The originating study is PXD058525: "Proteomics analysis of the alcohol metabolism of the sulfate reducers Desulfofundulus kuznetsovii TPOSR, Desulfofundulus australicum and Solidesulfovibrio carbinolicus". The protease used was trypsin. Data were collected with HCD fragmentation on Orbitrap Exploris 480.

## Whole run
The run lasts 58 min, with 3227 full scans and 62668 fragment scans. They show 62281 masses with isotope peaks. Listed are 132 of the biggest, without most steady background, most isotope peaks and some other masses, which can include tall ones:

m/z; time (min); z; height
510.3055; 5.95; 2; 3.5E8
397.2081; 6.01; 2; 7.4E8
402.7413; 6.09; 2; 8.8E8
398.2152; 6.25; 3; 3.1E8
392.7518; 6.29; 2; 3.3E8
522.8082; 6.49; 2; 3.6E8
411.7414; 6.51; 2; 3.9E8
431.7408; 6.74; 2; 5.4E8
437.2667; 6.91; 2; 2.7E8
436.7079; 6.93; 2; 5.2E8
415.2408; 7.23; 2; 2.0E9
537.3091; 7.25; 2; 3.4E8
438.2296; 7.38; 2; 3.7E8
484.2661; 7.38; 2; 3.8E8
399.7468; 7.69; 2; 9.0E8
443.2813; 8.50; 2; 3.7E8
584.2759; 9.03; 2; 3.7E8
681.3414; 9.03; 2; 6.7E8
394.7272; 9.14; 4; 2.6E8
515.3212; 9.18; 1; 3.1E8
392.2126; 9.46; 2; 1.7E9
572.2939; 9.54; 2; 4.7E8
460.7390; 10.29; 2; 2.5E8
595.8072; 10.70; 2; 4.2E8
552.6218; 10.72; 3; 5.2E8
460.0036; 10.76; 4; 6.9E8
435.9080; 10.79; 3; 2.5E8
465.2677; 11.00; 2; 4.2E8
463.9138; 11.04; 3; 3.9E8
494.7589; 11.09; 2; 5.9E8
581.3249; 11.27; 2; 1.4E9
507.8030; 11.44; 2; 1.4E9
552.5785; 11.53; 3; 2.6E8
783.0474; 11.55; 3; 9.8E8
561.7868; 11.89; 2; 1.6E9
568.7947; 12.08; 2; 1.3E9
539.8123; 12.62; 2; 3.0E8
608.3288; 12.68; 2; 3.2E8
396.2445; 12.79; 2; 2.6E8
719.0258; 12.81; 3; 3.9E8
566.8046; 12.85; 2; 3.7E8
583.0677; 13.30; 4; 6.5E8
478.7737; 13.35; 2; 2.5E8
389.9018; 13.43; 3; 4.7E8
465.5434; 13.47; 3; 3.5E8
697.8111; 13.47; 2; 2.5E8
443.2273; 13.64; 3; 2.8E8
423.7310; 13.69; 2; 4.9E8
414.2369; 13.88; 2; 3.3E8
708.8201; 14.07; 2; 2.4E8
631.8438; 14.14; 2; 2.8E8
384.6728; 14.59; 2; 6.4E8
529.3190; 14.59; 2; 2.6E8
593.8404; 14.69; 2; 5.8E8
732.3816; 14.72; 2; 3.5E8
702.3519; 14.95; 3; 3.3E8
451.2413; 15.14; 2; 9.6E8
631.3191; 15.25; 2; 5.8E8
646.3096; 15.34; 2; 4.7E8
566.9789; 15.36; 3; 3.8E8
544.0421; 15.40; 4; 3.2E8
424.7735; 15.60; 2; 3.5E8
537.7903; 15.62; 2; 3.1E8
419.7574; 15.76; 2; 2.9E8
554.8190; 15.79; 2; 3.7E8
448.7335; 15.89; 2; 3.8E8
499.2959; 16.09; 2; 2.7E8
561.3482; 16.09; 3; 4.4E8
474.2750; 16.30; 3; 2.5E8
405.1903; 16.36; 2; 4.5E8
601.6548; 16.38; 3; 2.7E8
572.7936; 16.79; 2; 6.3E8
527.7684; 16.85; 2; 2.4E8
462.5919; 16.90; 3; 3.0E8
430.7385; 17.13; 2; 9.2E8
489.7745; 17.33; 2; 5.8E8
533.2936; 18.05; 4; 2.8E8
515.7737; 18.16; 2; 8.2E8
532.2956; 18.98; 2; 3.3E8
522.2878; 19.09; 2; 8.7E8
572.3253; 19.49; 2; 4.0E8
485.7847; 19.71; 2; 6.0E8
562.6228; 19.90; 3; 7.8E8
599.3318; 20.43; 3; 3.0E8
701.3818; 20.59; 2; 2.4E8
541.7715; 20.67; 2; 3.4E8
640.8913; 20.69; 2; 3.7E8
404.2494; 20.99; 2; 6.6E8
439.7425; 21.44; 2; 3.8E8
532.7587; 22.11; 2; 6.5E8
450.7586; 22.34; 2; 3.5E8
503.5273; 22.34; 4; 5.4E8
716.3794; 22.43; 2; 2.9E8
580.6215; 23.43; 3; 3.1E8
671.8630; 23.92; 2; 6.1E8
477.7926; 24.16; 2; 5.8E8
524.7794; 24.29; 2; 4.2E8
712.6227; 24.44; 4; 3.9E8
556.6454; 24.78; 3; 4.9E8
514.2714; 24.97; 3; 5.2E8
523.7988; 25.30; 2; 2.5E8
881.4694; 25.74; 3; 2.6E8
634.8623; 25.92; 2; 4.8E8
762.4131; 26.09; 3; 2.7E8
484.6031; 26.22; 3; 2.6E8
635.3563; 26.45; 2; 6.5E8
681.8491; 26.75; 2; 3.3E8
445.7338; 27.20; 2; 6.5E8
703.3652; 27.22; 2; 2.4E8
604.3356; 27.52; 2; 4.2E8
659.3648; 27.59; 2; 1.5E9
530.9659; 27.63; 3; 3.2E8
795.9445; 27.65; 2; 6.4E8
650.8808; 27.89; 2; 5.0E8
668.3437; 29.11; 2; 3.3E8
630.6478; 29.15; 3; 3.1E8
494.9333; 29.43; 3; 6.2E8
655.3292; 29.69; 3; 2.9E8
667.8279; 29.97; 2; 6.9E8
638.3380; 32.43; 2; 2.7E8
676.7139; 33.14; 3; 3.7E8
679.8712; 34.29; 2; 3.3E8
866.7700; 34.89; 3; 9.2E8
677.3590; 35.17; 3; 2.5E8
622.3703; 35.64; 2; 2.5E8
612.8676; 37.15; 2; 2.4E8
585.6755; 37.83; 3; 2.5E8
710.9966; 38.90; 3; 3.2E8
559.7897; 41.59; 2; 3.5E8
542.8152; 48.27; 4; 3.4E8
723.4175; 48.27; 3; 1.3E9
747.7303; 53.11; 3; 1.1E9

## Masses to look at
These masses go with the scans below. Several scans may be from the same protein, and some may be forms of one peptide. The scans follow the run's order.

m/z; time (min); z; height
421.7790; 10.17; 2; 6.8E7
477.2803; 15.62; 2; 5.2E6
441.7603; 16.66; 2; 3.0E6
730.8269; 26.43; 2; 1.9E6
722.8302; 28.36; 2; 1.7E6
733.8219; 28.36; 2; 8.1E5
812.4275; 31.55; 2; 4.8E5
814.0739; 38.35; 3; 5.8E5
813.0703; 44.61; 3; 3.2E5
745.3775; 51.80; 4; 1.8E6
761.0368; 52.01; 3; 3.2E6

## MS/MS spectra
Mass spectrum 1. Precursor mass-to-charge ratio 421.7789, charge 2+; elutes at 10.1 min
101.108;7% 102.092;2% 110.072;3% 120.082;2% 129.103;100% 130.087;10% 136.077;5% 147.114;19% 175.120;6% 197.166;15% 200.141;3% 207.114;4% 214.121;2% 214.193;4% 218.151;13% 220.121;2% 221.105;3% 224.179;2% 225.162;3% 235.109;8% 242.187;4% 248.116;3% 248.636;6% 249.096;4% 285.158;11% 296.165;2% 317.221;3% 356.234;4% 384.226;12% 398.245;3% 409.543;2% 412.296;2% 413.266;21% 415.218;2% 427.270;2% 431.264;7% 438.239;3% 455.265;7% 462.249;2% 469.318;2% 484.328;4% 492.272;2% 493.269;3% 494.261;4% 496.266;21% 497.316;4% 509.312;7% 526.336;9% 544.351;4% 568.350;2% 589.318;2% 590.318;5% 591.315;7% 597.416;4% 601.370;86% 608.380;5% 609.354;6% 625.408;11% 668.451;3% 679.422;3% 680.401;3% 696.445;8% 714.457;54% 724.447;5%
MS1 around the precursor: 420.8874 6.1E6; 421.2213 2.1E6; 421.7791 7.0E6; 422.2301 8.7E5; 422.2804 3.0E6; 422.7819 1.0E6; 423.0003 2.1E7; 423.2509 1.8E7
Peptide: KIGLNVAK
ID confidence: secure, 99%
Lower-ranked matches: none
Source protein: Branched chain amino acid ABC transporter substrate-binding protein (C3Y92_10800, A0A4P6HKD2, Solidesulfovibrio carbinolicus)
Marked peaks: 147.114 is y1, 218.151 is y2, 317.221 is y3, 431.264 is y4, 544.351 is y5, 601.370 is y6, 714.457 is y7, 242.187 is b2, 412.296 is b4, 526.336 is b5, 625.408 is b6, 696.445 is b7, 129.103 is y1-H2O, 130.087 is y1-NH3, 200.141 is y2-H2O, 224.179 is b2-H2O, 225.162 is b2-NH3, 509.312 is b5-NH3, 608.380 is b6-NH3, 679.422 is b7-NH3, 101.108 is a1, 214.193 is a2, 597.416 is a6, 668.451 is a7, 413.266 is precursor-NH3++, 214.121 is int(NV), 285.158 is int(GLN), 384.226 is int(GLNV), 398.245 is int(IGLN)

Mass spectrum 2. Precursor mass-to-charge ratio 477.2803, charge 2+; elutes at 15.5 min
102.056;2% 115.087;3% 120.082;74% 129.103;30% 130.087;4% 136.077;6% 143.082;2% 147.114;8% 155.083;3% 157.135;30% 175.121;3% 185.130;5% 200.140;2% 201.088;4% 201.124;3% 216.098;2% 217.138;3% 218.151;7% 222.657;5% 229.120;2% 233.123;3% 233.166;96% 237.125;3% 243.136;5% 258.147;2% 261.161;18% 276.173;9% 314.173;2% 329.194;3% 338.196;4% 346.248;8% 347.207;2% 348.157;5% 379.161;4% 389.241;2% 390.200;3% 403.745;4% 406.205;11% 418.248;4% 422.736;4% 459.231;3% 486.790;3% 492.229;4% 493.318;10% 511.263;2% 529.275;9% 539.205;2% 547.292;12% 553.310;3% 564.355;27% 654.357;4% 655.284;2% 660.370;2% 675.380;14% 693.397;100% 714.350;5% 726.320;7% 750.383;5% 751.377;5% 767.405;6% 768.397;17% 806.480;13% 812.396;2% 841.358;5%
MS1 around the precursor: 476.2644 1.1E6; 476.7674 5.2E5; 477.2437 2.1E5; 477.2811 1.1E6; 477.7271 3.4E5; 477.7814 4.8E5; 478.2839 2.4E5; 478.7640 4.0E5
Peptide: FIEAFKAK
ID confidence: secure, 99%
Lower-ranked matches: none
Source protein: Branched chain amino acid ABC transporter substrate-binding protein (C3Y92_10800, A0A4P6HKD2, Solidesulfovibrio carbinolicus)
Marked peaks: 147.114 is y1, 218.151 is y2, 346.248 is y3, 493.318 is y4, 564.355 is y5, 693.397 is y6, 347.207 is y6++, 806.480 is y7, 403.745 is y7++, 261.161 is b2, 390.200 is b3, 129.103 is y1-H2O, 130.087 is y1-NH3, 200.140 is y2-H2O, 201.124 is y2-NH3, 675.380 is y6-H2O, 338.196 is y6-H2O++, 233.166 is a2, 201.088 is int(EA), 243.136 is int(IE), 276.173 is int(FK), 314.173 is int(IEA), 348.157 is int(EAF), 418.248 is int(AFKA), 102.056 is imm E, 120.082 is imm F

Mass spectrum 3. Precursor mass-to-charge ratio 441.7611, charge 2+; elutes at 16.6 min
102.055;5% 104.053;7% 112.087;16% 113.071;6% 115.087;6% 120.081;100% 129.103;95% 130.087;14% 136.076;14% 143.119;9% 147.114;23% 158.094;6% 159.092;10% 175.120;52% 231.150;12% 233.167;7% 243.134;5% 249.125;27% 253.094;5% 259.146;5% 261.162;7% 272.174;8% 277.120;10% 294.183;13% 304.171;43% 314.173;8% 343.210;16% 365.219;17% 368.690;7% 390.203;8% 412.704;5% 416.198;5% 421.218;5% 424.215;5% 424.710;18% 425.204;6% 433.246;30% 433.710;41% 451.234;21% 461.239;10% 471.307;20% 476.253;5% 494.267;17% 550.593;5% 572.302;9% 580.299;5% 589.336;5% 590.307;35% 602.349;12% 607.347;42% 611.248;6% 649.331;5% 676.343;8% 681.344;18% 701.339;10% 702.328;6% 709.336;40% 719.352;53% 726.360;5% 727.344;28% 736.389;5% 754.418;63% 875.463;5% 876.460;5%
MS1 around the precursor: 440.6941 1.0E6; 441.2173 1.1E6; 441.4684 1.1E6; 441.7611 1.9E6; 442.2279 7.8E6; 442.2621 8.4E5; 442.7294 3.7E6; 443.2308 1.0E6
Peptide: KFIEAFK
ID confidence: secure, 99%
Lower-ranked matches: none
Source protein: Branched chain amino acid ABC transporter substrate-binding protein (C3Y92_10800, A0A4P6HKD2, Solidesulfovibrio carbinolicus)
Marked peaks: 147.114 is y1, 294.183 is y2, 365.219 is y3, 494.267 is y4, 607.347 is y5, 304.171 is y5++, 754.418 is y6, 589.336 is b5, 129.103 is y1-H2O, 130.087 is y1-NH3, 476.253 is y4-H2O, 259.146 is b2-NH3, 572.302 is b5-NH3, 433.246 is precursor-NH3++, 314.173 is int(IEA), 390.203 is int(FIE), 461.239 is int(FIEA), 102.055 is imm E, 120.081 is imm F
Likely co-fragmented peptide: LDDKDHYSWMKAPR, 4+, precursor 441.22. Ions: 175.120 is y1, 272.174 is y2, 343.210 is y3, 471.307 is y4, 602.349 is y5, 875.463 is y7

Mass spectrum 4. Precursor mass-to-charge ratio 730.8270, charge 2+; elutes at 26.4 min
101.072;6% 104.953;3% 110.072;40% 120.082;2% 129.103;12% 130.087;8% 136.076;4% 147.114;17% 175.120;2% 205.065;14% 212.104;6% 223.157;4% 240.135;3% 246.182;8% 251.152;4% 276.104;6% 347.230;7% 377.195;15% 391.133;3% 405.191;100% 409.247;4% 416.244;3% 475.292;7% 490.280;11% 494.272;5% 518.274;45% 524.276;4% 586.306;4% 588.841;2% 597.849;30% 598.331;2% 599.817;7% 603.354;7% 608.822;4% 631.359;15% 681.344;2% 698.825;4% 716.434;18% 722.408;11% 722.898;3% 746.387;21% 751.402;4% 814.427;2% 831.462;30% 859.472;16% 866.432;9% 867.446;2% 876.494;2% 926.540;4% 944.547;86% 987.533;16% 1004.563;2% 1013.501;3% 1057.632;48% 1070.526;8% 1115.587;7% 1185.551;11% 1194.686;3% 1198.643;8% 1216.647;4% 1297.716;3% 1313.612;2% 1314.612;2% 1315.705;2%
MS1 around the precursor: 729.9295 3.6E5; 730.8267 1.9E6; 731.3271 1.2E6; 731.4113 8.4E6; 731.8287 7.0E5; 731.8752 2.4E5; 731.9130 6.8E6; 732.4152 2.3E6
Peptide: M[+15.9949]GADGFDNLDYVK
ID confidence: probable, 90%
Lower-ranked matches: none
Source protein: Branched chain amino acid ABC transporter substrate-binding protein (C3Y92_10800, A0A4P6HKD2, Solidesulfovibrio carbinolicus)
Marked peaks: 147.114 is y1, 246.182 is y2, 409.247 is y3, 524.276 is y4, 751.402 is y6, 866.432 is y7, 1013.501 is y8, 1070.526 is y9, 1185.551 is y10, 1313.612 is y12, 205.065 is b2, 276.104 is b3, 391.133 is b4, 129.103 is y1-H2O, 130.087 is y1-NH3, 212.104 is b3-CH4SO, 698.825 is precursor-CH4SO++, 120.082 is imm F, 136.076 is imm Y, 1314.612 is y12 iso1

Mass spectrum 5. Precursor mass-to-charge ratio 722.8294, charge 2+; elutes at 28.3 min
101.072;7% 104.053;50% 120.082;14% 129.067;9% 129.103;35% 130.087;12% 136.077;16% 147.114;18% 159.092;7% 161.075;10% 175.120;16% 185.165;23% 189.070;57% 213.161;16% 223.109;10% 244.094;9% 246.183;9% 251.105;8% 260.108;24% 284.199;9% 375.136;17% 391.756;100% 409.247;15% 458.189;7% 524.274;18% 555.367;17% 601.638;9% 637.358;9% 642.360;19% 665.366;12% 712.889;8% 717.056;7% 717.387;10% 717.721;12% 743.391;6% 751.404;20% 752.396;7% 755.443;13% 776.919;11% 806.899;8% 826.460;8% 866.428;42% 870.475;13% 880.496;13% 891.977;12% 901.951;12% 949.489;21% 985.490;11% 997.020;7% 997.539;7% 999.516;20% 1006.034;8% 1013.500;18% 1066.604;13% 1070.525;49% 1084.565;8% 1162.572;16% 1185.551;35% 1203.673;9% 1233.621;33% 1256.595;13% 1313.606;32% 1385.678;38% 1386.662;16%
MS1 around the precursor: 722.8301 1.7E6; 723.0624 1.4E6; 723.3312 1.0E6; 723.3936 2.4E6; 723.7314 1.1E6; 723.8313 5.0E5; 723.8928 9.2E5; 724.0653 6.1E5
Against scan 4, this peptide measures about 16.00 Da lighter. Recurring here: scan 4's y3, y4, y6, y7, y8, y9, y10 and y12. Moved by the same mass: scan 4's b2 to 189.070, b3 to 260.108, b4 to 375.136.
Peptide: MGADGFDNLDYVK
ID confidence: secure, 99%
Lower-ranked matches: none
Source protein: Branched chain amino acid ABC transporter substrate-binding protein (C3Y92_10800, A0A4P6HKD2, Solidesulfovibrio carbinolicus)
Marked peaks: 147.114 is y1, 246.183 is y2, 409.247 is y3, 524.274 is y4, 637.358 is y5, 751.404 is y6, 866.428 is y7, 1013.500 is y8, 1070.525 is y9, 1185.551 is y10, 1256.595 is y11, 1313.606 is y12, 189.070 is b2, 260.108 is b3, 375.136 is b4, 129.103 is y1-H2O, 130.087 is y1-NH3, 161.075 is a2, 101.072 is int(GA-CO), 129.067 is int(GA), 244.094 is int(GAD), 458.189 is int(DNLD), 104.053 is imm M, 120.082 is imm F, 136.077 is imm Y

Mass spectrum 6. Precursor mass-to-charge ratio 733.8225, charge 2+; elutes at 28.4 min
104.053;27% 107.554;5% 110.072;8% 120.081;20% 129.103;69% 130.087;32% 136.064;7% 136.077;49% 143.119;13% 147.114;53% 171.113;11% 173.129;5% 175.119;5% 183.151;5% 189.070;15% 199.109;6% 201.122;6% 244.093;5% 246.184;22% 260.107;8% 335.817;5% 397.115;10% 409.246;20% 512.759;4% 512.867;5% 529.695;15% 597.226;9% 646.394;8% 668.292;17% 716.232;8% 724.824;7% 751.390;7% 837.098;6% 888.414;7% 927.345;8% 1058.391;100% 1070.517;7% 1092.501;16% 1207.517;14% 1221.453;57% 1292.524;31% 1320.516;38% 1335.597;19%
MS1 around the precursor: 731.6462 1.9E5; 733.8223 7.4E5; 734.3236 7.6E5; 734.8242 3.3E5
Relative to scan 5, the neutral mass is about 21.99 Da heavier. Shared peaks include scan 5's b2, b3, y1, y2, y3 and y6. Shifted by that mass: that scan's y7 to 888.414, y9 to 1092.501, y10 to 1207.517, y12 to 1335.597.
Peptide: MGADGFDNLDYVK with a sodium ion in place of a proton (+21.982 Da); the site is not settled
ID confidence: probable, 90%
Lower-ranked matches: none
Source protein: Branched chain amino acid ABC transporter substrate-binding protein (C3Y92_10800, A0A4P6HKD2, Solidesulfovibrio carbinolicus)
Marked peaks: 147.114 is y1, 246.184 is y2, 409.246 is y3, 751.390 is y6, 888.414 is y7, 1092.501 is y9, 1207.517 is y10, 1335.597 is y12, 668.292 is y12++, 189.070 is b2, 260.107 is b3, 716.232 is b7, 1058.391 is b10, 1221.453 is b11, 1320.516 is b12, 129.103 is y1-H2O, 130.087 is y1-NH3, 1292.524 is a12, 724.824 is precursor-H2O++, 244.093 is int(GAD), 104.053 is imm M, 120.081 is imm F, 136.077 is imm Y

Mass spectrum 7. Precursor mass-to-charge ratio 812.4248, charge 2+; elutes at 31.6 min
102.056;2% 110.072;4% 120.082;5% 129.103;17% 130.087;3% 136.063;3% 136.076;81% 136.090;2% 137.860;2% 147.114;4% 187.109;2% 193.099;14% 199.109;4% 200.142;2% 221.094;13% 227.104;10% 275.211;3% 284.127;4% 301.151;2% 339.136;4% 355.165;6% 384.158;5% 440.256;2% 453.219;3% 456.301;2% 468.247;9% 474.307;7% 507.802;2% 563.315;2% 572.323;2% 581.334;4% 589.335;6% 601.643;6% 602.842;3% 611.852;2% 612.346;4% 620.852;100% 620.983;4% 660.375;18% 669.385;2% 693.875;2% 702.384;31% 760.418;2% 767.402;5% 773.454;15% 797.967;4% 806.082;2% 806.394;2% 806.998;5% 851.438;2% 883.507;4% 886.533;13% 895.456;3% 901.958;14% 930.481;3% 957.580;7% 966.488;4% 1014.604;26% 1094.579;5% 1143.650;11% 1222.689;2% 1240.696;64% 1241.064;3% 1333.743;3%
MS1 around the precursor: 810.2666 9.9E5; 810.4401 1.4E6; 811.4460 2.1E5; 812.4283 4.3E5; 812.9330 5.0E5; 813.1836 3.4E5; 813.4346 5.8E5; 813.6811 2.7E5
Peptide: GYYPEGALIADQAKK
ID confidence: secure, 99%
Lower-ranked matches: none
Source protein: Branched chain amino acid ABC transporter substrate-binding protein (C3Y92_10800, A0A4P6HKD2, Solidesulfovibrio carbinolicus)
Marked peaks: 147.114 is y1, 275.211 is y2, 474.307 is y4, 589.335 is y5, 660.375 is y6, 773.454 is y7, 886.533 is y8, 957.580 is y9, 1014.604 is y10, 507.802 is y10++, 1143.650 is y11, 572.323 is y11++, 1240.696 is y12, 620.852 is y12++, 702.384 is y13++, 221.094 is b2, 384.158 is b3, 129.103 is y1-H2O, 130.087 is y1-NH3, 563.315 is y11-H2O++, 1222.689 is y12-H2O, 611.852 is y12-H2O++, 612.346 is y12-NH3++, 693.875 is y13-NH3++, 193.099 is a2, 199.109 is int(PE-CO), 200.142 is int(AK), 227.104 is int(PE), 284.127 is int(PEG), 355.165 is int(PEGA), 468.247 is int(PEGAL), 581.334 is int(PEGALI), 102.056 is imm E, 136.076 is imm Y

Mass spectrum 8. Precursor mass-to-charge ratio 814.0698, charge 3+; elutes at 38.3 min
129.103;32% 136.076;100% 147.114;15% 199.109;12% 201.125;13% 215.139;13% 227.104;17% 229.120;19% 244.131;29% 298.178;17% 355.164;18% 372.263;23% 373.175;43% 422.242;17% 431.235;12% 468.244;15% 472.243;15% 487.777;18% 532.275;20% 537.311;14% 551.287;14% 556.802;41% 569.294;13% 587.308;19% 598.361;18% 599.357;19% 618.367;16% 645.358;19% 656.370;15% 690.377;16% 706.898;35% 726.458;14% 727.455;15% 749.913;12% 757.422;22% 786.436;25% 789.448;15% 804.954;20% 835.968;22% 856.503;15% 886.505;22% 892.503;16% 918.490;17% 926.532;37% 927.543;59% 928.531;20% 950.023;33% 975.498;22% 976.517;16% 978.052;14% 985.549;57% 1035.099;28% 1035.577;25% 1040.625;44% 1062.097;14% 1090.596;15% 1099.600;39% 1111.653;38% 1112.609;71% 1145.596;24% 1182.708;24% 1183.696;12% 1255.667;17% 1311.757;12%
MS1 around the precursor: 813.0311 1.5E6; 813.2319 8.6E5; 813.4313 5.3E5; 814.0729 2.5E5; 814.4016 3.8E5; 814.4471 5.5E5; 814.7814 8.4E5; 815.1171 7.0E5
Peptide: GAAPEAMFVAGYYPEGALIADQAK
ID confidence: uncertain, 60%
Lower-ranked matches: none
Source protein: Branched chain amino acid ABC transporter substrate-binding protein (C3Y92_10800, A0A4P6HKD2, Solidesulfovibrio carbinolicus), if the peptide is right
Marked peaks: 147.114 is y1, 532.275 is y5, 645.358 is y6, 886.505 is y9, 1112.609 is y11, 556.802 is y11++, 129.103 is y1-H2O, 201.125 is y2-NH3, 136.076 is imm Y
Likely co-fragmented peptide: SGVEVADIVGQLKGIGGENPVFQK, 3+, precursor 814.45. Ions: 244.131 is b3, 373.175 is b4, 422.242 is y3, 472.243 is b5, 618.367 is y5, 975.498 is y9, 1145.596 is y11

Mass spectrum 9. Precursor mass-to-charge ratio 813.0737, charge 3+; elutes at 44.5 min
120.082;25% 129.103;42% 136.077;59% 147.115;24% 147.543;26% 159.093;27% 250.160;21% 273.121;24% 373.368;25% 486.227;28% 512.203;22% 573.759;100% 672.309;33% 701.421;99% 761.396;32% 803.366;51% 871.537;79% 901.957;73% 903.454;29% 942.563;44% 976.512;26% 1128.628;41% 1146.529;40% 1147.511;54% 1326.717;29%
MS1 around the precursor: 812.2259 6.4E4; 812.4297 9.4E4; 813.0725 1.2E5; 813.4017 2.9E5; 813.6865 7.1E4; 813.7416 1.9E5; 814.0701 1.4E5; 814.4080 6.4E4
Peptide: RDVDWMSANAYDAAGIVAEAIAK
ID confidence: probable, 90%
Lower-ranked matches: none
Source protein: Branched chain amino acid ABC transporter substrate-binding protein (C3Y92_10800, A0A4P6HKD2, Solidesulfovibrio carbinolicus)
Marked peaks: 147.115 is y1, 701.421 is y7, 871.537 is y9, 942.563 is y10, 1128.628 is y12, 486.227 is b4, 672.309 is b5, 803.366 is b6, 573.759 is b10++, 129.103 is y1-H2O, 273.121 is int(SAN), 136.077 is imm Y, 159.093 is imm W

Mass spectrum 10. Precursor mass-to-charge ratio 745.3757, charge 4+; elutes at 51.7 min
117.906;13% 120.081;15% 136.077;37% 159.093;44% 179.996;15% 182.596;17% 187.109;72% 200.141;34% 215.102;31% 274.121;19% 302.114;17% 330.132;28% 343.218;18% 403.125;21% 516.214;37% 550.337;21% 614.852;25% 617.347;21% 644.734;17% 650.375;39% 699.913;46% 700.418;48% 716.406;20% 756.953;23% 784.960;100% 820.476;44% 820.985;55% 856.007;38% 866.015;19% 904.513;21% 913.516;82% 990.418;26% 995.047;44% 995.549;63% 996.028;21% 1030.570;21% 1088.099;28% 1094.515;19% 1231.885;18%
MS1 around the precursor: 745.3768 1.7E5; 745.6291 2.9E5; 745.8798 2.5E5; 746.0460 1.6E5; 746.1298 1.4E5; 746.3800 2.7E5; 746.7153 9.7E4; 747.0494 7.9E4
Peptide: DVDWMSANAYDAAGIVAEAIAKVGADRAK
ID confidence: secure, 99%
Lower-ranked matches: none
Source protein: Branched chain amino acid ABC transporter substrate-binding protein (C3Y92_10800, A0A4P6HKD2, Solidesulfovibrio carbinolicus)
Marked peaks: 617.347 is y6, 716.406 is y7, 550.337 is y11++, 614.852 is y12++, 650.375 is y13++, 699.913 is y14++, 784.960 is y16++, 820.476 is y17++, 856.007 is y18++, 913.516 is y19++, 995.047 is y20++, 1030.570 is y21++, 215.102 is b2, 330.132 is b3, 516.214 is b4, 990.418 is b9, 200.141 is y2-H2O, 904.513 is y19-H2O++, 187.109 is a2, 274.121 is int(DW-CO), 302.114 is int(DW), 136.077 is imm Y, 159.093 is imm W, 700.418 is y14++ iso1, 820.985 is y17++ iso1, 995.549 is y20++ iso1

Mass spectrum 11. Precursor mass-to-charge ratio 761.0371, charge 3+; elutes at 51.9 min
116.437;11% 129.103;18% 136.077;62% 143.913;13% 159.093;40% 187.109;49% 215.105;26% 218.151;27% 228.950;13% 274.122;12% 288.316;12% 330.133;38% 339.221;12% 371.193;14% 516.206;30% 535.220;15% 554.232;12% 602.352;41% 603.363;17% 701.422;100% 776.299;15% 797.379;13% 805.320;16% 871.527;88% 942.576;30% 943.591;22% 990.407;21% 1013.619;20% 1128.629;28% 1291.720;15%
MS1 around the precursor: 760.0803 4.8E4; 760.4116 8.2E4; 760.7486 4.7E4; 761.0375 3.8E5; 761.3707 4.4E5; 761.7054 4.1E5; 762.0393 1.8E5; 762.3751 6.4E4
Compared with scan 9, the neutral mass is about 156.11 Da lighter. The peaks in common include scan 9's y7, y9, y10 and y12. Shifted by that mass: scan 9's b5 to 516.206 (b4 here).
Peptide: DVDWMSANAYDAAGIVAEAIAK
ID confidence: secure, 99%
Lower-ranked matches: none
Source protein: Branched chain amino acid ABC transporter substrate-binding protein (C3Y92_10800, A0A4P6HKD2, Solidesulfovibrio carbinolicus)
Marked peaks: 218.151 is y2, 602.352 is y6, 701.422 is y7, 871.527 is y9, 942.576 is y10, 1128.629 is y12, 215.105 is b2, 330.133 is b3, 516.206 is b4, 805.320 is b7, 990.407 is b9, 129.103 is y1-H2O, 187.109 is a2, 371.193 is int(VAEA), 136.077 is imm Y, 159.093 is imm W

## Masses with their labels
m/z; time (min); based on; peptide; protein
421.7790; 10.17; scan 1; KIGLNVAK; Branched chain amino acid ABC transporter substrate-binding protein (A0A4P6HKD2)
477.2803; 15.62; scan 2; FIEAFKAK; Branched chain amino acid ABC transporter substrate-binding protein (A0A4P6HKD2)
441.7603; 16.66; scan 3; KFIEAFK; Branched chain amino acid ABC transporter substrate-binding protein (A0A4P6HKD2)
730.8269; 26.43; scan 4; M[+15.9949]GADGFDNLDYVK; Branched chain amino acid ABC transporter substrate-binding protein (A0A4P6HKD2)
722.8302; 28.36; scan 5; MGADGFDNLDYVK; Branched chain amino acid ABC transporter substrate-binding protein (A0A4P6HKD2)
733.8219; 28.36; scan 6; MGADGFDNLDYVK + a sodium ion in place of a proton (+21.982 Da) (site open); Branched chain amino acid ABC transporter substrate-binding protein (A0A4P6HKD2)
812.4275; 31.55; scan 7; GYYPEGALIADQAKK; Branched chain amino acid ABC transporter substrate-binding protein (A0A4P6HKD2)
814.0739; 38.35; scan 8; GAAPEAMFVAGYYPEGALIADQAK (uncertain); Branched chain amino acid ABC transporter substrate-binding protein (A0A4P6HKD2), if the peptide is right
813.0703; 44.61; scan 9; RDVDWMSANAYDAAGIVAEAIAK; Branched chain amino acid ABC transporter substrate-binding protein (A0A4P6HKD2)
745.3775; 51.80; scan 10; DVDWMSANAYDAAGIVAEAIAKVGADRAK; Branched chain amino acid ABC transporter substrate-binding protein (A0A4P6HKD2)
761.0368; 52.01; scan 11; DVDWMSANAYDAAGIVAEAIAK; Branched chain amino acid ABC transporter substrate-binding protein (A0A4P6HKD2)

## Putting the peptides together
- Scans 1, 2, 3, 4, 5, 6, 7, 9, 10 and 11: 8 peptides of Branched chain amino acid ABC transporter substrate-binding protein (C3Y92_10800, A0A4P6HKD2, Solidesulfovibrio carbinolicus). These scans cover residues 236-270, 296-304 and 307-336 of its 388 residues. Scan 8 may belong here too.